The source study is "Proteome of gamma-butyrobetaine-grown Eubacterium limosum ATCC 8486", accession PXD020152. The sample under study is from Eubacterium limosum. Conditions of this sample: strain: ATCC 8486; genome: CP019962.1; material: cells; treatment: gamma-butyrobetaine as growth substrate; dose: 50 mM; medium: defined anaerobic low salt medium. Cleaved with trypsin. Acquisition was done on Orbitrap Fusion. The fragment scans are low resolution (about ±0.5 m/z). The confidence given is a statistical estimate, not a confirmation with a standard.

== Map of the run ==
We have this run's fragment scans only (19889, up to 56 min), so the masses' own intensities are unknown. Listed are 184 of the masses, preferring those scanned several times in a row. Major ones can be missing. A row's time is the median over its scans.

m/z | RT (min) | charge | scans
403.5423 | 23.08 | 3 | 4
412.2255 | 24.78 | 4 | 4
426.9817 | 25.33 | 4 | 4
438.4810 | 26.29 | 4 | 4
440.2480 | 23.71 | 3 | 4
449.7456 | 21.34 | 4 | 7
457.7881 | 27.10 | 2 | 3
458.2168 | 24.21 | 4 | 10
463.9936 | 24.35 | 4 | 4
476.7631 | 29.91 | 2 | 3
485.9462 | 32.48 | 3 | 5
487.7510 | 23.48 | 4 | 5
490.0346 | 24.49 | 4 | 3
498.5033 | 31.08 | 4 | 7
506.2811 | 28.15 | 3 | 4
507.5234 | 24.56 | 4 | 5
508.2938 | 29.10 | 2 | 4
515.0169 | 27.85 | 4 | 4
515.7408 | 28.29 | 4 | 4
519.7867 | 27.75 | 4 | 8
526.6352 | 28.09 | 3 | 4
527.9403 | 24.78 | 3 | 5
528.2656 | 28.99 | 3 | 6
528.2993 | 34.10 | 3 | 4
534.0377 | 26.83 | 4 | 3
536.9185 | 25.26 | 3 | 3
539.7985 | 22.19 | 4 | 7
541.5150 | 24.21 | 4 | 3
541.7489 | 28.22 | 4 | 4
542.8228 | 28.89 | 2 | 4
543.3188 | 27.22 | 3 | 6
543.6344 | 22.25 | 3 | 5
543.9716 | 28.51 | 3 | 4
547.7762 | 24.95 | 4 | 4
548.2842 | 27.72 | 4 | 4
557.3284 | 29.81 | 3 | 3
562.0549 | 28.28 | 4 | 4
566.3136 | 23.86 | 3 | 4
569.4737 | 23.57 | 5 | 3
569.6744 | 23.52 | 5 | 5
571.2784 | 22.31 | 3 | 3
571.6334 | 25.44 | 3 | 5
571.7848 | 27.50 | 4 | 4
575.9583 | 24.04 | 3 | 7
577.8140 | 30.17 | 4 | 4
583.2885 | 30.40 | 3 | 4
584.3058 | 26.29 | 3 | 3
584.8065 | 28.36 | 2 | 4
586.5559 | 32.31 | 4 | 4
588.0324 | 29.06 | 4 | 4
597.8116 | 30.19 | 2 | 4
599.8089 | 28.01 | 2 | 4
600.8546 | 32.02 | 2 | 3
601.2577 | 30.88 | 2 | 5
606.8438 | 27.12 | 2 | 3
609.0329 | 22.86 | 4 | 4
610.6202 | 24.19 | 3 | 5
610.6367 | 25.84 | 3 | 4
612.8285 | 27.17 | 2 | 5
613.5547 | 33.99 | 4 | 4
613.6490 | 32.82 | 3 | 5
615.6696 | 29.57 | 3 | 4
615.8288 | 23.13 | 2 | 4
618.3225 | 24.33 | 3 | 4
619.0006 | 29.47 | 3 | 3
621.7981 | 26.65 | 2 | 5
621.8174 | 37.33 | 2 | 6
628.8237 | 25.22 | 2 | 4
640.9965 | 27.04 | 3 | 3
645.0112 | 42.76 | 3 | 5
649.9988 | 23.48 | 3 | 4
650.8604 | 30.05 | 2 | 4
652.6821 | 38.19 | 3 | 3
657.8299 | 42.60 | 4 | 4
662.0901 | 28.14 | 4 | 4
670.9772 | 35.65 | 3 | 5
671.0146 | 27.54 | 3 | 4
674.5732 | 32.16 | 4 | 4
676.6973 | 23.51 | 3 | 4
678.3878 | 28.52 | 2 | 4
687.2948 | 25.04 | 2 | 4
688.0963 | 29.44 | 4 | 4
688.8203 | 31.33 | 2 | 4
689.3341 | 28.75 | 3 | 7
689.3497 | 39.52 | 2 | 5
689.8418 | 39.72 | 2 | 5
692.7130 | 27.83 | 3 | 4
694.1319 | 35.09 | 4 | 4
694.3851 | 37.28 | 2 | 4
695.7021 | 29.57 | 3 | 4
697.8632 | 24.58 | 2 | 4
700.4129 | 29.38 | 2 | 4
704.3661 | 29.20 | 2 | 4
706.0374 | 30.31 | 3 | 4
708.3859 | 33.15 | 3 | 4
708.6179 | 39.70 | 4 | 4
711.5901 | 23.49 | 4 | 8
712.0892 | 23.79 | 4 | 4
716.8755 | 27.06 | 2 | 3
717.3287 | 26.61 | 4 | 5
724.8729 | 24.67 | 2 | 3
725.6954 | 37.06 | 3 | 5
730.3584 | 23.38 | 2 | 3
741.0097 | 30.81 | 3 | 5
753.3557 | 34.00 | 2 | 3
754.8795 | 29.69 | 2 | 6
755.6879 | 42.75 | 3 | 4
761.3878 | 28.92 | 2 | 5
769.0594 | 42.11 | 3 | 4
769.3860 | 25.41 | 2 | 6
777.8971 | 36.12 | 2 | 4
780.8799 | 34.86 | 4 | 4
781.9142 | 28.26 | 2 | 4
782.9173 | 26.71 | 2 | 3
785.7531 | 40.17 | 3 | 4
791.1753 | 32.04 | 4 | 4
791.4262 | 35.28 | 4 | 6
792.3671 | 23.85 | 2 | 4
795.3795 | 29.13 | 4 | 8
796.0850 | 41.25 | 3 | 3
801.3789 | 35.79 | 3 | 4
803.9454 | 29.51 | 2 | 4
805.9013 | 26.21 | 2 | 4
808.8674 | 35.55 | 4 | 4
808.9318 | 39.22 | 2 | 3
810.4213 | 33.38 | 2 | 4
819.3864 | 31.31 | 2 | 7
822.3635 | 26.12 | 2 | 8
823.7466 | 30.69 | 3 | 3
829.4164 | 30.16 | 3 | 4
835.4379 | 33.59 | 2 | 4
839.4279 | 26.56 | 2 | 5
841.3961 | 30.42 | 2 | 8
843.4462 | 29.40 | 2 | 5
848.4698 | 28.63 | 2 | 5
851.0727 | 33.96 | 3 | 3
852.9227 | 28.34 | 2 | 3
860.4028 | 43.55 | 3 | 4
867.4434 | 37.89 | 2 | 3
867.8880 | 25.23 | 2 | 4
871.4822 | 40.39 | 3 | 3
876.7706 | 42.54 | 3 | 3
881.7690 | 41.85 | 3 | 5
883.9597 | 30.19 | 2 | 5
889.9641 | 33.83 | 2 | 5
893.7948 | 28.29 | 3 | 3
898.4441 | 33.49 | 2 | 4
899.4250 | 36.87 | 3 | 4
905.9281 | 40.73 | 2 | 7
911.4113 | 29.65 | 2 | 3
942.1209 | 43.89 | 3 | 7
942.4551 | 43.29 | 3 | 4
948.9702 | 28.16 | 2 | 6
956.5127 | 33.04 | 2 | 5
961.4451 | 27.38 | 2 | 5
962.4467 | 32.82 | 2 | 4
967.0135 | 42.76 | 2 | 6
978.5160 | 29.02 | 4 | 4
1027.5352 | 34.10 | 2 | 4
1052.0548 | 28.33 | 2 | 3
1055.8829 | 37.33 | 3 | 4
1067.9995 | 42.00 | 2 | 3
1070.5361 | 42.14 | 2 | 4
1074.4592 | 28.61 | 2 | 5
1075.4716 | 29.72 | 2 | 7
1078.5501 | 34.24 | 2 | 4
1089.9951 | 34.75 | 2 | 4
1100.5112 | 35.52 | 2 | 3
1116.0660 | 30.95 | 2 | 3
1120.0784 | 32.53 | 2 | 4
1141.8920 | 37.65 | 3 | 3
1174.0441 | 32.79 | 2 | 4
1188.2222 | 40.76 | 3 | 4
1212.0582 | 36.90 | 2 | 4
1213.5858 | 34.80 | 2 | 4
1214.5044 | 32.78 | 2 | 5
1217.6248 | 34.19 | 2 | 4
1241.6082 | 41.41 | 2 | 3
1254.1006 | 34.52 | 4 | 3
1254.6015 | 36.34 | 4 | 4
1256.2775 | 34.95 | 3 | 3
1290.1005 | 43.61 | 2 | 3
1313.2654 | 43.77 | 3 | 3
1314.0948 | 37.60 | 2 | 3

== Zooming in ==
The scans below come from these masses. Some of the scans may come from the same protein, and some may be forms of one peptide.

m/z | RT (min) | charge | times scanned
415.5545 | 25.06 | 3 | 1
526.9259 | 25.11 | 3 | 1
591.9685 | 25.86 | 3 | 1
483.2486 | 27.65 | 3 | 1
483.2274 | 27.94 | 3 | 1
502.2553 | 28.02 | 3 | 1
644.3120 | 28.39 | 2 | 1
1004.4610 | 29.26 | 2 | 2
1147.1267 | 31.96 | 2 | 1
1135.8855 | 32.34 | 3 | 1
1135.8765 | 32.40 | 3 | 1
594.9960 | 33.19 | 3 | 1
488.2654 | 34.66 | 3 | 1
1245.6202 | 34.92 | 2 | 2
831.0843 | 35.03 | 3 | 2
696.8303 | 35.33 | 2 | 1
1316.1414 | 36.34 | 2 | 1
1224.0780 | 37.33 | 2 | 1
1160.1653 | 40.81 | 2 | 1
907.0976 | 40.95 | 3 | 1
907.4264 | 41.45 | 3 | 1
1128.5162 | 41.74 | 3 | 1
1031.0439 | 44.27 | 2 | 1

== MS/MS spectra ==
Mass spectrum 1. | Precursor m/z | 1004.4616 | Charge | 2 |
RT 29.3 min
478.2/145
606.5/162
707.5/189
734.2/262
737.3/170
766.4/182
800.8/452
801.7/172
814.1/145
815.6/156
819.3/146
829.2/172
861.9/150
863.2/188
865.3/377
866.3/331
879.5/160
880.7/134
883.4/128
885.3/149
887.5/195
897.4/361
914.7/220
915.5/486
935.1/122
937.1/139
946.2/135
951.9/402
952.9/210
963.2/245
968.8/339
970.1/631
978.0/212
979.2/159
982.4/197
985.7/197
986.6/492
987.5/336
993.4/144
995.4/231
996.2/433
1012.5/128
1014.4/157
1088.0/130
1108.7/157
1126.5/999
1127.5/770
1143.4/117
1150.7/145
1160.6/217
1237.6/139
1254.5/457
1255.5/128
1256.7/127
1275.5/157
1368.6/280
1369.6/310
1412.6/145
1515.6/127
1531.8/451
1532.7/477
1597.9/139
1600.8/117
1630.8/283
Top candidate: FTEVYNQNFMQQTTEK (prob. 99%)
Annotated peaks: 1126.5 [y9]; 1127.5 [y9 13C]; 1532.7 [y12 13C]; 1254.5 [y10]; 1531.8 [y12]; 865.3 [y7]; 1630.8 [y13]; 1368.6 [y11]; 734.2 [y6]; 766.4 [y12(2+)]; 737.3 [b6-17]; 478.2 [y4]; 1255.5 [y10 13C]; 1012.5 [y8]; 1143.4 [b9]

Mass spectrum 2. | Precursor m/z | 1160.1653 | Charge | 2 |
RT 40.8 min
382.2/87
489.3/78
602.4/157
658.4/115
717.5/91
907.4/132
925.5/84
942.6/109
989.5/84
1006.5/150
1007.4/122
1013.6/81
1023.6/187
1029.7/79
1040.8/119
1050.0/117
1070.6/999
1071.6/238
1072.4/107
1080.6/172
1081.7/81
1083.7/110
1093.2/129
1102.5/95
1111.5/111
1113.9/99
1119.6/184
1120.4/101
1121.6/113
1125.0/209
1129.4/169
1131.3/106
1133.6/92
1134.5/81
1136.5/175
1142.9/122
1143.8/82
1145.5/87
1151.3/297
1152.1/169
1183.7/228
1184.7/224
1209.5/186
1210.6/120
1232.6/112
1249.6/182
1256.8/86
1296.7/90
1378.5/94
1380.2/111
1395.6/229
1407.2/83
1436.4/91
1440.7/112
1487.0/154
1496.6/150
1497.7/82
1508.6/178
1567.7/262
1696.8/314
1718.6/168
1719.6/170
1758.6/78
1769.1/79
Top candidate: QPVIIEDEVLIGANAVILEGVK (prob. 90%)
Annotated peaks: 1070.6 [y11]; 1151.3 [precursor-18(2+)]; 1071.6 [y11 13C]; 1395.6 [y14]; 1183.7 [y12]; 1023.6 [b9]; 1119.6 [b10-17]; 1249.6 [b11]; 1136.5 [b10]; 1006.5 [b9-17]; 907.4 [b8-17]; 1007.4 [b9-17 13C]; 658.4 [y6]; 1232.6 [b11-17]; 942.6 [y9]; 1120.4 [b10-17 13C]; 1296.7 [y13]; 925.5 [y9-17]; 1013.6 [y10]; 1769.1 [y17]

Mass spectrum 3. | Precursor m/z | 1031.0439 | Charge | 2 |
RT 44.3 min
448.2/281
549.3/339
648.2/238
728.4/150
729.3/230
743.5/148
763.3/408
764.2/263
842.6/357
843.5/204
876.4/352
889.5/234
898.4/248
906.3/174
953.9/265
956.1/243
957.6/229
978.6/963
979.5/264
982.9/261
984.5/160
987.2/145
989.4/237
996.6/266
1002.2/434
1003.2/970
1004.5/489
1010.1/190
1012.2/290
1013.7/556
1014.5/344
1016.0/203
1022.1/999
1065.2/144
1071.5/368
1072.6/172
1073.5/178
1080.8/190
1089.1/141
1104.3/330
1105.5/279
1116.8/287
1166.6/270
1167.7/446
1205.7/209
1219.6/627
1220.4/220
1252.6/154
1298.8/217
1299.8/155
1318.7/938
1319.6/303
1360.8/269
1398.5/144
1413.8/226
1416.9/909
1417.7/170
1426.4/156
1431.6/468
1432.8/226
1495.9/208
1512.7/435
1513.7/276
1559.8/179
Top candidate: IGLAFQIVDDILDVTGDEK (prob. 99%)
Annotated peaks: 1022.1 [precursor-18(2+)]; 1318.7 [y12]; 1219.6 [y11]; 1431.6 [y13]; 1512.7 [b14]; 763.3 [y7]; 842.6 [b8]; 876.4 [y8]; 549.3 [y5]; 1104.3 [y10]; 1319.6 [y12 13C]; 448.2 [y4]; 1105.5 [y10 13C]; 1513.7 [b14 13C]; 764.2 [y7 13C]; 648.2 [y6]; 989.4 [y9]; 889.5 [y16(2+)]; 957.6 [b9]; 1413.8 [b13]; 1220.4 [y11 13C]; 1298.8 [b12]; 1495.9 [b14-17]; 843.5 [b8 13C]; 1559.8 [y14]; 1299.8 [b12 13C]; 743.5 [b7]

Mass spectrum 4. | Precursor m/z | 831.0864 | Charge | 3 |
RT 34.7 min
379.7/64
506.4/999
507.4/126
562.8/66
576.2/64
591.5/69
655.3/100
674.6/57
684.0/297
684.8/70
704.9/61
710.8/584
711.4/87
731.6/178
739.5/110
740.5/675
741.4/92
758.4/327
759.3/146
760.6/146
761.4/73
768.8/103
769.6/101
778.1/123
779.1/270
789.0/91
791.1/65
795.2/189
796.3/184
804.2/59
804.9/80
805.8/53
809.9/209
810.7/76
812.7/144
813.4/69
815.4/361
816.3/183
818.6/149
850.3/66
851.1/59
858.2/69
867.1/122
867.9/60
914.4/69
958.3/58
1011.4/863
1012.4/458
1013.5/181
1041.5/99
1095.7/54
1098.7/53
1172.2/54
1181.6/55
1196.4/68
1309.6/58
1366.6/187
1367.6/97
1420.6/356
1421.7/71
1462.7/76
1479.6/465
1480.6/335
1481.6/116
Top candidate: IDSPYNTYQNLGLPVGPIC[+57.0215]SPGK selected as M+1 (prob. 99%)
Annotated peaks: 506.4 [y10(2+)]; 1011.4 [y10]; 740.5 [b13(2+)]; 1479.6 [b13]; 1012.4 [y10 13C]; 815.4 [y8]; 1480.6 [b13 13C]; 758.4 [y7]; 684.0 [b12(2+)]; 1366.6 [b12]; 816.3 [y8 13C]; 731.6 [b13-18(2+)]; 759.3 [y7 13C]; 867.1 [b16(2+)]; 768.8 [y15(2+)]; 655.3 [b11(2+)]; 1367.6 [b12 13C]; 789.0 [b14(2+)]; 1462.7 [b13-17]; 914.4 [y9]; 591.5 [y12(2+)]; 1196.4 [b10]; 850.3 [y16(2+)]; 562.8 [y11(2+)]; 379.7 [y7(2+)]; 576.2 [b5]; 704.9 [y14(2+)]; 1309.6 [b11]; 958.3 [y18(2+)]; 1181.6 [y12]; 1095.7 [b20(2+)]

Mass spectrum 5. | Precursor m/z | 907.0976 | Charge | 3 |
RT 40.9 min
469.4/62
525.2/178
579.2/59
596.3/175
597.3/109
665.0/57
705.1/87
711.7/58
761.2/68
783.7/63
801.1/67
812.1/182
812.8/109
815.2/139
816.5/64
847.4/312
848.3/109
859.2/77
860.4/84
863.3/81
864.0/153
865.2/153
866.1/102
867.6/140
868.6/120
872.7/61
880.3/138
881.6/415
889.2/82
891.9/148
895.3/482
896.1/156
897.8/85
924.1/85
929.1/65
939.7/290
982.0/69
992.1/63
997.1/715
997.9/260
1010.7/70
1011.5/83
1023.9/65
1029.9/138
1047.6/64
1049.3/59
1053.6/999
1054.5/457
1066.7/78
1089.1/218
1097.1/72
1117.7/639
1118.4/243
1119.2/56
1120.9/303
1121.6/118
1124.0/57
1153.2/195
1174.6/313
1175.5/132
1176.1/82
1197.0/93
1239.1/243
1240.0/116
Top candidate: ELENGALDALATIDHDTSFLEDMAK (prob. 99%)
Annotated peaks: 1053.6 [y19(2+)]; 997.1 [y18(2+)]; 1117.7 [y21(2+)]; 881.6 [b17-18(2+)]; 1174.6 [y22(2+)]; 847.4 [y15(2+)]; 939.7 [y17(2+)]; 1239.1 [y23(2+)]; 1089.1 [y20(2+)]; 812.1 [y14(2+)]; 525.2 [b5-18]; 596.3 [b6-18]; 705.1 [y12(2+) or b14-18(2+)]; 761.2 [y13(2+)]; 783.7 [y22(3+)]

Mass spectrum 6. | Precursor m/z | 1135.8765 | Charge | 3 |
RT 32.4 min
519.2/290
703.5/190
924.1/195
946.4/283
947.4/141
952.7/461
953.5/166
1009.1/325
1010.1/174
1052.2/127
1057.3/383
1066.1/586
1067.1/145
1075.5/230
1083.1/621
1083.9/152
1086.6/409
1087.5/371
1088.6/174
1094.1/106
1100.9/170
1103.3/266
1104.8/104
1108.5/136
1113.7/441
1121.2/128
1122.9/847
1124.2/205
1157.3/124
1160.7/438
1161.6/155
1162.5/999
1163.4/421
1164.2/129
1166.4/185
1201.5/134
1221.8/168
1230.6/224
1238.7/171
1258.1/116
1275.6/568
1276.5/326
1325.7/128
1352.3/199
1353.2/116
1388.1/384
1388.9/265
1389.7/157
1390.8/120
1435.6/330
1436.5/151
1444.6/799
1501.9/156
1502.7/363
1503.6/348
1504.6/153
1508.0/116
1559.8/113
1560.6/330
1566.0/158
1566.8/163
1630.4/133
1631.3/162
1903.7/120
Top candidate: ALSYLAHSSGVN[+0.9840]GMIGGQTGDILSENEAINEEK (prob. 95%)
Annotated peaks: 1162.5 [y10]; 1122.9 [b23(2+)]; 1444.6 [b29(2+)]; 1066.1 [b22(2+)]; 1275.6 [y11]; 952.7 [y18(2+)]; 1113.7 [b23-18(2+)]; 1160.7 [y22(2+)]; 1163.4 [y10 13C]; 1086.6 [b11]; 1388.1 [b28(2+)]; 1502.7 [b15]; 1560.6 [y14]; 1276.5 [y11 13C]; 1009.1 [y19(2+)]; 519.2 [y4]; 946.4 [y8]; 1103.3 [y21(2+)]; 1075.5 [y9]; 1230.6 [b25(2+) or a13]; 1352.3 [b27(2+)]; 1166.4 [b24(2+)]; 1238.7 [y24(2+)]; 1221.8 [b25-18(2+)]; 1566.0 [b31(2+)]; 947.4 [y8 13C]; 1201.5 [b12]; 1630.4 [b32(2+)]; 1325.7 [y26(2+)]; 1157.3 [b24-18(2+)]; 1903.7 [y18]; 1559.8 [b16]; 1094.1 [y21-18(2+)]

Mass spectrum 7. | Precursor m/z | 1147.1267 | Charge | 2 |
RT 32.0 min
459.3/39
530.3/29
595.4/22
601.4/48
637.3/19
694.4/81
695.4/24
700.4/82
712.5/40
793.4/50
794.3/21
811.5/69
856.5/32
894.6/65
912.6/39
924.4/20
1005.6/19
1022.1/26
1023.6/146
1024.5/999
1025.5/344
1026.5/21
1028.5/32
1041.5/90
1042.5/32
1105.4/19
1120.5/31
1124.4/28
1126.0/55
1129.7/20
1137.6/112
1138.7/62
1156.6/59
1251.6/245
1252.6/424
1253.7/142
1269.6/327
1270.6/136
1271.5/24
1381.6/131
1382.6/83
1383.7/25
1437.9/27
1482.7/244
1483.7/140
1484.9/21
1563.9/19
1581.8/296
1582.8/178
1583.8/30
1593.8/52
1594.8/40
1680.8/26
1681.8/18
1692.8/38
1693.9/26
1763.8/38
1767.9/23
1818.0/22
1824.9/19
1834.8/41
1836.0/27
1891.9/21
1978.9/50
Top candidate: GAVVAAGSVVTEDIPAGVVAAGSPAK (prob. 99%)
Annotated peaks: 1024.5 [y12]; 1252.6 [y14]; 1025.5 [y12 13C]; 1269.6 [b14]; 1581.8 [y17]; 1251.6 [b14-18]; 1482.7 [y16]; 1582.8 [y17 13C]; 1023.6 [b12-18]; 1253.7 [y14 13C]; 1483.7 [y16 13C]; 1270.6 [b14 13C]; 1381.6 [y15]; 1137.6 [y13]; 1041.5 [b12]; 1382.6 [y15 13C]; 700.4 [y8]; 694.4 [b9-18]; 811.5 [b10]; 1138.7 [y13 13C]; 1156.6 [b13]; 1593.8 [b18]; 1978.9 [b23]; 793.4 [b10-18]; 601.4 [y7]; 1834.8 [b21]; 712.5 [b9]; 1594.8 [b18 13C]; 912.6 [b11]; 459.3 [y5]; 1692.8 [b19]; 1763.8 [b20]; 1042.5 [b12 13C]; 856.5 [y10]; 1120.5 [y13-17]; 530.3 [y6]; 1437.9 [b16]; 1836.0 [b21 13C]; 1693.9 [b19 13C]; 1680.8 [y18]; 695.4 [b9-18 13C]; 1767.9 [y19]; 1891.9 [b22]; 794.3 [b10-18 13C]; 1563.9 [y17-18]; 1824.9 [y20]; 1681.8 [y18 13C]

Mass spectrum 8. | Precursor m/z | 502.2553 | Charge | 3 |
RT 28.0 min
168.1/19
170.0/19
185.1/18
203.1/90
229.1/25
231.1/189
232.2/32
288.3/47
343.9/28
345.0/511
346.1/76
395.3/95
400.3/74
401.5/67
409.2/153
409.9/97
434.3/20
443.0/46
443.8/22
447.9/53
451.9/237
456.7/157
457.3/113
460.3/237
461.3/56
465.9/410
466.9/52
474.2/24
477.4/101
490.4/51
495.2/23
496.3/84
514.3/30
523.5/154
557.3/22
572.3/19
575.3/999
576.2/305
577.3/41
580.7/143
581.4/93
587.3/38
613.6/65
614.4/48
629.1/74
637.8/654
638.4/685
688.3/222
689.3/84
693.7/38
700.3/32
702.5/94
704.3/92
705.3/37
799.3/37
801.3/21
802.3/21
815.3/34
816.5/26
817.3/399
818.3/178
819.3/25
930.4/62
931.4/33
Top candidate: TEDKTELLDDLRG (prob. 99%)
Annotated peaks: 575.3 [y5 or b5]; 637.8 [y11(2+) or b11(2+)]; 345.0 [y6(2+) or y3]; 465.9 [y8(2+) or b8(2+)]; 817.3 [b7]; 460.3 [y4]; 688.3 [y6]; 231.1 [b2]; 818.3 [b7 13C]; 456.7 [b8-18(2+) or y8-18(2+)]; 523.5 [b9(2+)]; 409.2 [b7(2+)]; 580.7 [b10(2+) or y10(2+)]; 477.4 [b12(3+)]; 702.5 [y12(2+)]; 704.3 [b6]; 203.1 [a2]; 689.3 [y6 13C]; 496.3 [precursor-18(3+)]; 461.3 [y4 13C]; 705.3 [b6 13C]; 799.3 [b7-18]; 474.2 [b4]; 801.3 [y7]

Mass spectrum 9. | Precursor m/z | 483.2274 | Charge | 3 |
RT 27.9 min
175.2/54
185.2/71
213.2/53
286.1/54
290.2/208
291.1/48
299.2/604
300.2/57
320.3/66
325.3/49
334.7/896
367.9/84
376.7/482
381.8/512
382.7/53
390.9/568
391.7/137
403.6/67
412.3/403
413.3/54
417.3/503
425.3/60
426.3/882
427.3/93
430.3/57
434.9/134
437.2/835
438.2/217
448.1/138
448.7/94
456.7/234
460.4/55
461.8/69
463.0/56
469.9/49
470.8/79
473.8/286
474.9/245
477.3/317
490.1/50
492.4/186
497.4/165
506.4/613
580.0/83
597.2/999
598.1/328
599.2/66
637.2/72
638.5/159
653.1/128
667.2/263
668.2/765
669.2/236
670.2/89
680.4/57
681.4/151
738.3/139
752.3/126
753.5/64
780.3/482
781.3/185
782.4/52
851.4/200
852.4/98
Top candidate: ATDHELLAC[+57.0215]FDR (prob. 99%)
Annotated peaks: 597.2 [y4]; 426.3 [b8(2+)]; 437.2 [y3]; 668.2 [y5]; 506.4 [b9(2+)]; 299.2 [y4(2+)]; 390.9 [b7(2+)]; 417.3 [b8-18(2+)]; 780.3 [b7]; 598.1 [y4 13C]; 477.3 [precursor-18(3+)]; 667.2 [b6]; 669.2 [y5 13C]; 438.2 [y3 13C]; 290.2 [y2]; 851.4 [b8]; 497.4 [b9-18(2+)]; 638.5 [y10(2+)]; 448.1 [y7(2+)]; 852.4 [b8 13C]; 580.0 [b10(2+)]; 637.2 [b11(2+)]; 175.2 [y1]; 213.2 [b4(2+)]

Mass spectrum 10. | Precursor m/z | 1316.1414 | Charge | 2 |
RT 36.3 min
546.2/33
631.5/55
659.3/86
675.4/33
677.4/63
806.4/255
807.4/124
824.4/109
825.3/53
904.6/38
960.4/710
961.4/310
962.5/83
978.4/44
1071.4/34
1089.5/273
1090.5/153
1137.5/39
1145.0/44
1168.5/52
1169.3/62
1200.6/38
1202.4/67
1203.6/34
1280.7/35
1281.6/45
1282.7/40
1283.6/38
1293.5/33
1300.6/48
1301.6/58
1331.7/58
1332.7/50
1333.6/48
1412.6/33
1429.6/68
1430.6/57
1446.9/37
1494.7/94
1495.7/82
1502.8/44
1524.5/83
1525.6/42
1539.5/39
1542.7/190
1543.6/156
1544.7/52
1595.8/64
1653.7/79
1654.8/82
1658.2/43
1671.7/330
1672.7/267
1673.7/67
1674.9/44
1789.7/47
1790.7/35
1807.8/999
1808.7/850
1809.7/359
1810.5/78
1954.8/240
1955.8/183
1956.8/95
Top candidate: TLEGYLFPDTYEIEPGSTASDVVK (prob. 90%)
Annotated peaks: 1807.8 [y17]; 1808.7 [y17 13C]; 960.4 [y10]; 1671.7 [b14]; 961.4 [y10 13C]; 1089.5 [y11]; 1672.7 [b14 13C]; 806.4 [y8]; 1954.8 [y18]; 1542.7 [b13]; 1955.8 [y18 13C]; 1543.6 [b13 13C]; 1090.5 [y11 13C]; 807.4 [y8 13C]; 824.4 [b7]; 1494.7 [y14]; 659.3 [b6-18]; 1495.7 [y14 13C]; 1654.8 [b14-18 13C]; 1653.7 [b14-18]; 1429.6 [b12]; 1202.4 [y12]; 1595.8 [y15]; 677.4 [b6]; 1331.7 [y13]; 1430.6 [b12 13C]; 825.3 [b7 13C]; 1332.7 [y13 13C]; 1300.6 [b11]; 1789.7 [y17-18]; 1137.5 [b10]; 1071.4 [y11-18]; 1203.6 [y12 13C]; 546.2 [b5-18]; 1412.6 [b12-17]

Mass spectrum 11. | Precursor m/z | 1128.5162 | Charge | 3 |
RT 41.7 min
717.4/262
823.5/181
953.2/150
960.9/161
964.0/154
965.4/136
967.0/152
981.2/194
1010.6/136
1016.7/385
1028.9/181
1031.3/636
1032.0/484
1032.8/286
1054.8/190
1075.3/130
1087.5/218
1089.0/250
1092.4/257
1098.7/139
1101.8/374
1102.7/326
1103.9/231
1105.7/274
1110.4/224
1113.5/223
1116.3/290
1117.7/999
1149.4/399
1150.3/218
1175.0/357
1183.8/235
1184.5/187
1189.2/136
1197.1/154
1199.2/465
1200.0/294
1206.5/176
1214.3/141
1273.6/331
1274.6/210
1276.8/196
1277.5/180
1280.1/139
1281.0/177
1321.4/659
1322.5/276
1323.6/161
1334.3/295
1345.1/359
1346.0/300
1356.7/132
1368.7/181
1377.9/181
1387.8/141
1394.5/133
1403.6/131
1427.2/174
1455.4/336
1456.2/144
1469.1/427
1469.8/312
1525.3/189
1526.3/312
Top candidate: SSDLAGYEYYGDPSAC[+57.0215]M[+15.9949]IIGEAGEISALLDAK selected as M+1 (prob. 90%)
Annotated peaks: 1117.7 [y22(2+)]; 1321.4 [b12]; 1031.3 [y20(2+)]; 1199.2 [y23(2+)]; 1469.1 [b28(2+)]; 1149.4 [b10]; 1016.7 [y10]; 1345.1 [y25(2+)]; 1175.0 [b22-18(2+)]; 1455.4 [y27(2+)]; 1273.6 [y13]; 1322.5 [b12 13C]; 717.4 [y7]; 1089.0 [y21(2+)]; 1087.5 [y11]; 1150.3 [b10 13C]; 1274.6 [y13 13C]; 1281.0 [y24(2+)]; 1206.5 [b11]

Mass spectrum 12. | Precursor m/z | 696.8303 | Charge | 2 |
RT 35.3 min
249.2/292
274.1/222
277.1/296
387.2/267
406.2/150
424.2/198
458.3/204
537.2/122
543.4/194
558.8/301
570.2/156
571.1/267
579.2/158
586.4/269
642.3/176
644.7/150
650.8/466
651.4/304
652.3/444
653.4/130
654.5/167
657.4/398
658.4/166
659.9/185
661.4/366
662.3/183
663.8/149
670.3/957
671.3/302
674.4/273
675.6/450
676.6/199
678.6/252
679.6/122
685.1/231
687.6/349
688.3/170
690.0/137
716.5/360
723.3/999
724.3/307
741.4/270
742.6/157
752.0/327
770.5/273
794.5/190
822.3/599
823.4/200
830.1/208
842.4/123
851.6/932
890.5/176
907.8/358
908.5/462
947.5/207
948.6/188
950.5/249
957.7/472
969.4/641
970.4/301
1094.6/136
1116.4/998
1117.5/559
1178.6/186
Top candidate: YLFFVADMDSGK (prob. 99%)
Annotated peaks: 723.3 [y7]; 1116.4 [y10]; 670.3 [b5]; 969.4 [y9]; 822.3 [y8]; 1117.5 [y10 13C]; 652.3 [y6]; 687.6 [precursor-18(2+)]; 724.3 [y7 13C]; 671.3 [b5 13C]; 970.4 [y9 13C]; 558.8 [y10(2+)]; 277.1 [b2]; 249.2 [a2]; 741.4 [b6]; 571.1 [b4]; 274.1 [y3-17]; 823.4 [y8 13C]; 424.2 [b3]; 543.4 [a4]; 642.3 [a5]; 742.6 [b6 13C]; 406.2 [y4 or b3-18]; 653.4 [y6 13C]; 537.2 [y5]

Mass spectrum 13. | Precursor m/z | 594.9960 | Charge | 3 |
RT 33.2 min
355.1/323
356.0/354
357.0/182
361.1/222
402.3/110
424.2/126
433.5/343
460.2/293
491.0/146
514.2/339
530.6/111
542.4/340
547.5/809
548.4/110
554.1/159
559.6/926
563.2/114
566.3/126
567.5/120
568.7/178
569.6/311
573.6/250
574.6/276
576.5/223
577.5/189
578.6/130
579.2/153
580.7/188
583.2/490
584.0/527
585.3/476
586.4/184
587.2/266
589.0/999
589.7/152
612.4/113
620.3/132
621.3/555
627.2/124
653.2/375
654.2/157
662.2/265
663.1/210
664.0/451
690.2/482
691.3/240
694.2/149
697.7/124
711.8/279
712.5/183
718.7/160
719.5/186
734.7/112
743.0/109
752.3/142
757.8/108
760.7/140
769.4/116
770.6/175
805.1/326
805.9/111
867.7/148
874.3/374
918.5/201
Top candidate: RNSAIPLLDLTEVDAR (prob. 99%)
Annotated peaks: 547.5 [b10(2+)]; 621.3 [y11(2+)]; 690.2 [y6]; 433.5 [b8(2+)]; 542.4 [b5]; 805.1 [b15(2+)]; 460.2 [y4]; 711.8 [b13(2+)]; 691.3 [y6 13C]; 361.1 [y3]; 918.5 [y8]; 491.0 [b9(2+)]; 752.3 [b7]; 769.4 [b14(2+)]

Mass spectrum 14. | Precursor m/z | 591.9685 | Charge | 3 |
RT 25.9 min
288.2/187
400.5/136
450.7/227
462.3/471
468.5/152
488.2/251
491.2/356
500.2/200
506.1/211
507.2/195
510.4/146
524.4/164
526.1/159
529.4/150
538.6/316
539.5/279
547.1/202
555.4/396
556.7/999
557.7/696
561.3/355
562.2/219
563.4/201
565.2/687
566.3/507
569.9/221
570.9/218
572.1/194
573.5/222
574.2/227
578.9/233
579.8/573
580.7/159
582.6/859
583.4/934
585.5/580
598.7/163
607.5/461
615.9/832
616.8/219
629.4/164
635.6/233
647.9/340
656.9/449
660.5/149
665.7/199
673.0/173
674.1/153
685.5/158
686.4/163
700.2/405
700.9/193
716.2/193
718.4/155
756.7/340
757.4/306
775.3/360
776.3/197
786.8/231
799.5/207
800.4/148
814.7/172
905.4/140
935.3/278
Top candidate: LREEDGVTVDVVGEEK (prob. 99%)
Annotated peaks: 462.3 [y4]; 607.5 [b11(2+)]; 656.9 [b12(2+)]; 700.2 [b6]; 775.3 [y7]; 561.3 [y5]; 488.2 [y9(2+)]; 450.7 [b8(2+)]; 799.5 [b7]; 500.2 [b9(2+) or a4]; 776.3 [y7 13C]; 814.7 [b15(2+)]; 685.5 [b13(2+)]; 660.5 [y6]

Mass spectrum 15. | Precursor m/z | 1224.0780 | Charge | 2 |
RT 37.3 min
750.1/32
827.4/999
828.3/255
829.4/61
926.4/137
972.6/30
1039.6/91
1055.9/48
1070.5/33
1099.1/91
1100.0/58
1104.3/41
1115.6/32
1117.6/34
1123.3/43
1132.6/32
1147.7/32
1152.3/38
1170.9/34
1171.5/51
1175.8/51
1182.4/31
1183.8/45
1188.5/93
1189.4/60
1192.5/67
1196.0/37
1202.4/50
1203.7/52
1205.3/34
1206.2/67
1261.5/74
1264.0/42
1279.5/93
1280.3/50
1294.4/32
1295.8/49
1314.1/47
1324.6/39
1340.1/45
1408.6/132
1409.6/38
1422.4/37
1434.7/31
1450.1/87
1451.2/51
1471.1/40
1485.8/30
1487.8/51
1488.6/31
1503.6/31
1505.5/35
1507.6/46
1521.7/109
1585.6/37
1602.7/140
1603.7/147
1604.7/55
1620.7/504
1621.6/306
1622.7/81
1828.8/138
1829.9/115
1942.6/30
Top candidate: FDEINPDEYDGILVPGGWAPDK (prob. 90%)
Annotated peaks: 827.4 [y8]; 1620.7 [b14]; 1621.6 [b14 13C]; 828.3 [y8 13C]; 1602.7 [b14-18]; 1828.8 [y17]; 926.4 [y9]; 1408.6 [b12]; 1829.9 [y17 13C]; 1521.7 [b13]; 1039.6 [y10]; 1192.5 [y12-17]; 1487.8 [y14]; 1123.3 [b9]; 1324.6 [y13]; 1409.6 [b12 13C]; 1503.6 [b13-18]; 1488.6 [y14 13C]

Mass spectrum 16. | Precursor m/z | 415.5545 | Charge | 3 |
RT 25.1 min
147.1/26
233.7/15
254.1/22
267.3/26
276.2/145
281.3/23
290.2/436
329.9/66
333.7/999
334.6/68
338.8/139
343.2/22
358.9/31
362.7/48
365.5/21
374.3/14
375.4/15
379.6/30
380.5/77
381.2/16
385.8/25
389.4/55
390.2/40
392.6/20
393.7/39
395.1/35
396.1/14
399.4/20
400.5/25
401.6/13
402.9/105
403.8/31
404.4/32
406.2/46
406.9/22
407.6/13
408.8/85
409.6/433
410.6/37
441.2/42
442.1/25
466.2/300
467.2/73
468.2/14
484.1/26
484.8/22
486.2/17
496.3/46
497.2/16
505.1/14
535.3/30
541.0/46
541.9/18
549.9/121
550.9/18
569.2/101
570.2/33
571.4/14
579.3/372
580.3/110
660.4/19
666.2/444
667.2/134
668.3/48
Top candidate: RPPDLPQYMK (prob. 99%)
Annotated peaks: 333.7 [y5(2+)]; 666.2 [y5]; 290.2 [b5(2+)]; 409.6 [precursor-18(3+)]; 579.3 [b5]; 466.2 [b4]; 338.8 [b6(2+)]; 667.2 [y5 13C]; 549.9 [b9(2+)]; 580.3 [b5 13C]; 402.9 [b7(2+)]; 569.2 [y4]; 467.2 [b4 13C]; 496.3 [y8(2+)]; 441.2 [y3]; 570.2 [y4 13C]; 147.1 [y1]; 254.1 [b2]

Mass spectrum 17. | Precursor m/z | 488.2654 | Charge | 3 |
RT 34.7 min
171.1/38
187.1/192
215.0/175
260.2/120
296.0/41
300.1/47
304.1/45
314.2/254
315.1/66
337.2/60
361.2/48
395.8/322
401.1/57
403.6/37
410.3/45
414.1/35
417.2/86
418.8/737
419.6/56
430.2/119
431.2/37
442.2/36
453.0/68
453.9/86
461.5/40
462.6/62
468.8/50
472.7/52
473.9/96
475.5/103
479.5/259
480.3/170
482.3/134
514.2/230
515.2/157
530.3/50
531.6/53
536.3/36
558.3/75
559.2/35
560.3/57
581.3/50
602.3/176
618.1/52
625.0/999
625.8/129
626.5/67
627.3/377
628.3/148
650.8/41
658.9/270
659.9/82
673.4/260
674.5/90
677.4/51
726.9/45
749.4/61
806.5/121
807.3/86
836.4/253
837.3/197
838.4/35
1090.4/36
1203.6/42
Top candidate: DVGEILYDQGLIK (prob. 99%)
Annotated peaks: 625.0 [y11(2+)]; 418.8 [y7(2+)]; 627.3 [b6]; 395.8 [b7(2+)]; 658.9 [b12(2+)]; 673.4 [y6]; 314.2 [b6(2+)]; 836.4 [y7]; 514.2 [b5]; 187.1 [a2 or y3(2+)]; 602.3 [b11(2+)]; 215.0 [b2]; 628.3 [b6 13C]; 482.3 [precursor-18(3+)]; 260.2 [y2]; 430.2 [y4]; 475.5 [y8(2+)]; 558.3 [y5]; 337.2 [y6(2+)]; 401.1 [b4]; 1203.6 [b11]; 431.2 [y4 13C]; 1090.4 [b10]; 559.2 [y5 13C]

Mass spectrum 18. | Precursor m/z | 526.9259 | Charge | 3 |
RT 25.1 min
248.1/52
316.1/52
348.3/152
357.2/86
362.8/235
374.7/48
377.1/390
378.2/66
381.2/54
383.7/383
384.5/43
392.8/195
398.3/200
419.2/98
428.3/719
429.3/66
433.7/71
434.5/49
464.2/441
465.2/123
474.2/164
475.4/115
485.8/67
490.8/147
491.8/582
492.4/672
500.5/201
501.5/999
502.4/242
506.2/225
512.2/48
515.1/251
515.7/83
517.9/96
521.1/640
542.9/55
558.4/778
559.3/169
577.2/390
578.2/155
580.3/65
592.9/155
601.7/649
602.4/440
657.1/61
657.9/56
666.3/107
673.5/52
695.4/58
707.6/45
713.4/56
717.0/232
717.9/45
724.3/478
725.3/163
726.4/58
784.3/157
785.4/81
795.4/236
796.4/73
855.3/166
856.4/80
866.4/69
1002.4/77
Top candidate: HNIC[+57.0215]TSAAFISETK (prob. 99%)
Annotated peaks: 501.5 [b9(2+)]; 558.4 [b10(2+)]; 428.3 [b8(2+)]; 601.7 [b11(2+)]; 521.1 [precursor-18(3+)]; 724.3 [y6]; 464.2 [y4]; 577.2 [y5]; 377.1 [y3]; 383.7 [b7-18(2+)]; 795.4 [y7]; 362.8 [y6(2+)]; 717.0 [b13(2+)]; 398.3 [y7(2+)]; 392.8 [b7(2+)]; 855.3 [b8]; 725.3 [y6 13C]; 784.3 [b7]; 578.2 [y5 13C]; 592.9 [b11-18(2+)]; 465.2 [y4 13C]; 666.3 [b12(2+)]; 419.2 [b8-18(2+)]; 357.2 [b6(2+)]; 785.4 [b7 13C]; 856.4 [b8 13C]; 1002.4 [b9]; 796.4 [y7 13C]; 433.7 [y8(2+)]; 866.4 [y8]; 378.2 [y3 13C]; 713.4 [b6]; 248.1 [y2]

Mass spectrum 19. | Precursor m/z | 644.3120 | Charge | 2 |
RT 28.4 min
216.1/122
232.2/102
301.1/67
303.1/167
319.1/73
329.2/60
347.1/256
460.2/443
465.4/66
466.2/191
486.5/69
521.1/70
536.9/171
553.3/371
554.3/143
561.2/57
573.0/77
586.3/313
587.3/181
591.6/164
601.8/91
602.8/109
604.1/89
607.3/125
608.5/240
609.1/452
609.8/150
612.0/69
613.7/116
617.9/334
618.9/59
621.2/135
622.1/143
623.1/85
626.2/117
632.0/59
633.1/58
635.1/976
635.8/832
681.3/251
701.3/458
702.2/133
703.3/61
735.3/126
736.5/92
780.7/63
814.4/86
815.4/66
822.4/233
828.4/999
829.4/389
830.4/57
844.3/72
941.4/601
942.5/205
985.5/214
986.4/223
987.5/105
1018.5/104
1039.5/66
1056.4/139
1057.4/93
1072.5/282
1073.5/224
Top candidate: NTMIFQSYAGR (prob. 99%)
Annotated peaks: 828.4 [y7]; 635.1 [precursor-18(2+)]; 941.4 [y8]; 460.2 [b4]; 829.4 [y7 13C]; 553.3 [y5]; 1072.5 [y9]; 347.1 [b3]; 681.3 [y6]; 822.4 [b7]; 1073.5 [y9 13C]; 985.5 [b8]; 942.5 [y8 13C]; 466.2 [y4]; 536.9 [y9(2+)]; 303.1 [y3]; 554.3 [y5 13C]; 1056.4 [b9]; 735.3 [b6]; 607.3 [b5]; 216.1 [b2]; 232.2 [y2]; 1057.4 [b9 13C]; 319.1 [a3]; 1039.5 [b9-17]; 329.2 [b3-18]

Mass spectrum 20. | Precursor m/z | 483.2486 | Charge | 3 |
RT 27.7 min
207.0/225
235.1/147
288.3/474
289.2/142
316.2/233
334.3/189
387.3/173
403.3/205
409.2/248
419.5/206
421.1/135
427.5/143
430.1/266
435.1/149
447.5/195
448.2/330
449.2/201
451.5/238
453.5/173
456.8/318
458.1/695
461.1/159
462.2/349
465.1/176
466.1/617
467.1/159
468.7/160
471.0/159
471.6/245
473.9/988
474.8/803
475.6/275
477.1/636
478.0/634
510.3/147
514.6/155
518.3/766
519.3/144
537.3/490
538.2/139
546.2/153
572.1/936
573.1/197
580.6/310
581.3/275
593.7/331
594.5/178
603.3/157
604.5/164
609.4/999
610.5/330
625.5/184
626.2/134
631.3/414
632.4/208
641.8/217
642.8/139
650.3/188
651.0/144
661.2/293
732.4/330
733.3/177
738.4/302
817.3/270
Against scan 8, this peptide measures about 57.02 Da lighter. Shared peaks include that scan's b7 and b7(2+). Shifted by that mass: that scan's y4 to 403.3 (y3 here), y6 to 631.3 (y5 here).
Top candidate: TEDKTELLDDLR (prob. 99%)
Annotated peaks: 609.4 [y10(2+)]; 518.3 [y4]; 466.1 [b8(2+)]; 288.3 [y2]; 631.3 [y5]; 580.6 [b10(2+)]; 817.3 [b7]; 409.2 [b7(2+)]; 632.4 [y5 13C]; 403.3 [y3]; 519.3 [y4 13C]

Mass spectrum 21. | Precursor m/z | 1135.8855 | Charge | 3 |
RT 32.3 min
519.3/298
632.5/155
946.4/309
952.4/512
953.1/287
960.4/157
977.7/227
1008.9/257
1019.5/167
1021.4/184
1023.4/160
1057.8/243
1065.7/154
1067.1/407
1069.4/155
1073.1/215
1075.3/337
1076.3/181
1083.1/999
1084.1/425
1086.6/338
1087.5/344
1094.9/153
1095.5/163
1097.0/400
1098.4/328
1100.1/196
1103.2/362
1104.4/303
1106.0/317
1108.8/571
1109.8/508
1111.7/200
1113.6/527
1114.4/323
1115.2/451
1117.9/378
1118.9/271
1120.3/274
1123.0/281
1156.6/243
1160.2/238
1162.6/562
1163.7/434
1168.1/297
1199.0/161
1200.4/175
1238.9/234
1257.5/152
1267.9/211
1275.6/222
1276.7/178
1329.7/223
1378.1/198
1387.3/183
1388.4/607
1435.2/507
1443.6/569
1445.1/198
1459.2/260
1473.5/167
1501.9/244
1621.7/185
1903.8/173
Top candidate: ALSYLAHSSGVNGMIGGQTGDILSENEAINEEK selected as M+1 (prob. 90%)
Annotated peaks: 1443.6 [b29(2+)]; 1162.6 [y10]; 952.4 [y18(2+)]; 1163.7 [y10 13C]; 1103.2 [y21(2+)]; 1086.6 [b11]; 1075.3 [y9]; 946.4 [y8]; 519.3 [y4]; 1008.9 [y19(2+) or b21(2+)]; 1501.9 [b15]; 1156.6 [b24-18(2+)]; 1160.2 [y22(2+)]; 1275.6 [y11]; 1378.1 [b28-18(2+)]; 1387.3 [b28(2+)]; 1076.3 [y9 13C]; 1276.7 [y11 13C]; 1200.4 [b12 or y23-18(2+)]; 1903.8 [y18]; 632.5 [y5]; 1065.7 [b22(2+) or y20-18(2+)]; 1257.5 [b13 or y11-18]

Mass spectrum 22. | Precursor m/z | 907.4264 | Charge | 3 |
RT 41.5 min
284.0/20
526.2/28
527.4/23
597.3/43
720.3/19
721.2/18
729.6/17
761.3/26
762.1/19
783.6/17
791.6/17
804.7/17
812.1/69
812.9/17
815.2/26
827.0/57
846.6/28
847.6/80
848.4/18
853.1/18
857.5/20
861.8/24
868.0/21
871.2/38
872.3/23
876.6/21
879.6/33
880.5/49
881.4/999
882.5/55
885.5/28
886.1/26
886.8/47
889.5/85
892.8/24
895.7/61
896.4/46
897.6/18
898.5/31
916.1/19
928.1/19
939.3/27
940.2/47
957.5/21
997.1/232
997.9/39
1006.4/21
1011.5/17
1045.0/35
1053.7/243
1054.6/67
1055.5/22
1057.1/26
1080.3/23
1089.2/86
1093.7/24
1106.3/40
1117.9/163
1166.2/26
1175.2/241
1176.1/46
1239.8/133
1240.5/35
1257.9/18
Relative to scan 5, the neutral mass is about 0.99 Da heavier. Shared peaks include scan 5's y13(2+), y14(2+), y15(2+), y18(2+), y19(2+), y20(2+) and y21(2+).
Top candidate: ELEN[+0.9840]GALDALATIDHDTSFLEDMAK (prob. 90%)
Annotated peaks: 1053.7 [y19(2+)]; 1175.2 [y22(2+)]; 997.1 [y18(2+)]; 1117.9 [y21(2+)]; 1239.8 [y23(2+)]; 1089.2 [y20(2+)]; 847.6 [y15(2+)]; 812.1 [y14(2+)]; 896.4 [b9-18]; 526.2 [b5-18]; 761.3 [y13(2+)]

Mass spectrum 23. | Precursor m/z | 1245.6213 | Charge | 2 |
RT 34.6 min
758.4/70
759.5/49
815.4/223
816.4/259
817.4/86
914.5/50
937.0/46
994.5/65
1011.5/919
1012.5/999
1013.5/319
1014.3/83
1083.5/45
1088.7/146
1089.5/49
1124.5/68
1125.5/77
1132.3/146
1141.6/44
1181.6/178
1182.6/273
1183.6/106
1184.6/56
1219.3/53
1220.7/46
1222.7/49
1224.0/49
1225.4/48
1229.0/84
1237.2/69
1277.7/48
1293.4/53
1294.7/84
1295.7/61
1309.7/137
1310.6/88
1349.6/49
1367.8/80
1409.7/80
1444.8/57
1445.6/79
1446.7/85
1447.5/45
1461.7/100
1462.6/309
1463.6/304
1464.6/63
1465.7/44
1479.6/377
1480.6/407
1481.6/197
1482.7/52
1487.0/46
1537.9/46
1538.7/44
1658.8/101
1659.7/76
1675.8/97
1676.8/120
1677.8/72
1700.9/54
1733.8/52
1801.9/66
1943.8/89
Top candidate: IDSPYNTYQNLGLPVGPIC[+57.0215]SPGK (prob. 90%)
Annotated peaks: 1011.5 [y10]; 1480.6 [b13 13C]; 1479.6 [b13]; 1462.6 [b13-17]; 1463.6 [b13-17 13C]; 815.4 [y8]; 1181.6 [y12]; 1309.7 [b11]; 1676.8 [b15 13C]; 1658.8 [b15-17]; 1461.7 [b13-18]; 1675.8 [b15]; 1310.6 [b11 13C]; 1294.7 [y13]; 1659.7 [b15-17 13C]; 758.4 [y7]; 1124.5 [y11]; 1801.9 [a17]; 994.5 [y10-17]; 1295.7 [y13 13C]; 914.5 [y9]; 1349.6 [b12-17]; 1277.7 [y13-17]

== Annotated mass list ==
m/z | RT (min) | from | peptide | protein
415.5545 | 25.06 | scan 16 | RPPDLPQYMK | Protease (A0AAC9QSS5)
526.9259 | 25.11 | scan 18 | HNIC[+57.0215]TSAAFISETK | mltG
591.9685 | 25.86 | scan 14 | LREEDGVTVDVVGEEK | Protease (A0AAC9QSS5)
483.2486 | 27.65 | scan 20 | TEDKTELLDDLR | dapH
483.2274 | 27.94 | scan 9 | ATDHELLAC[+57.0215]FDR | Farnesyl diphosphate synthase (A0AAC9W342)
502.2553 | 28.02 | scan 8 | TEDKTELLDDLRG | dapH
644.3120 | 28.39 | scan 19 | NTMIFQSYAGR | mltG
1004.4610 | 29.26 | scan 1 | FTEVYNQNFMQQTTEK | mltG
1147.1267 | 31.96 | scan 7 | GAVVAAGSVVTEDIPAGVVAAGSPAK | dapH
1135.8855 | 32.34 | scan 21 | ALSYLAHSSGVNGMIGGQTGDILSENEAINEEK selected as M+1 | Farnesyl diphosphate synthase (A0AAC9W342)
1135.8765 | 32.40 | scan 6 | ALSYLAHSSGVN[+0.9840]GMIGGQTGDILSENEAINEEK | Farnesyl diphosphate synthase (A0AAC9W342)
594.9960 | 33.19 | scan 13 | RNSAIPLLDLTEVDAR | dapH
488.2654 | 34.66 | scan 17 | DVGEILYDQGLIK | mltG
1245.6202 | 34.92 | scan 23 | IDSPYNTYQNLGLPVGPIC[+57.0215]SPGK | mltG
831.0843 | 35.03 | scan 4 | IDSPYNTYQNLGLPVGPIC[+57.0215]SPGK selected as M+1 | mltG
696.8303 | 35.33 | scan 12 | YLFFVADMDSGK | mltG
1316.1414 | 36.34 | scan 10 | TLEGYLFPDTYEIEPGSTASDVVK | mltG
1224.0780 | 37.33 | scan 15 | FDEINPDEYDGILVPGGWAPDK | Protease (A0AAC9QSS5)
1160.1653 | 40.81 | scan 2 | QPVIIEDEVLIGANAVILEGVK | dapH
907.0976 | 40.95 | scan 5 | ELENGALDALATIDHDTSFLEDMAK | Farnesyl diphosphate synthase (A0AAC9W342)
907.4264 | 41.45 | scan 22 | ELEN[+0.9840]GALDALATIDHDTSFLEDMAK | Farnesyl diphosphate synthase (A0AAC9W342)
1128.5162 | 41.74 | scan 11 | SSDLAGYEYYGDPSAC[+57.0215]M[+15.9949]IIGEAGEISALLDAK selected as M+1 | dapH
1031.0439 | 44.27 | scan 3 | IGLAFQIVDDILDVTGDEK | Farnesyl diphosphate synthase (A0AAC9W342)

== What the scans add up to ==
- Scans 1, 4, 10, 12, 17, 18, 19 and 23: 7 peptides of Endolytic murein transglycosylase (mltG, A0AAC9W284). These scans cover residues 201-224, 282-295, 317-340, 346-361, 426-448 and 462-473 of its 493 residues.
- Scans 2, 7, 8, 11, 13 and 20: 6 peptides of 2,3,4,5-tetrahydropyridine-2,6-dicarboxylate N-acetyltransferase (dapH, A0AAC9QU90). These scans cover residues 41-72, 86-101, 172-193, 197-222 and 231-243 of its 243 residues.
- Scans 3, 5, 6, 9, 21 and 22: 4 peptides of Farnesyl diphosphate synthase (B2M23_08985, A0AAC9W342). These scans cover residues 14-25, 143-175, 216-234 and 266-290 of its 297 residues.
- Scans 14, 15 and 16: 3 peptides of Protease (B2M23_05825, A0AAC9QSS5). These scans cover residues 25-40, 58-79 and 154-163 of its 171 residues.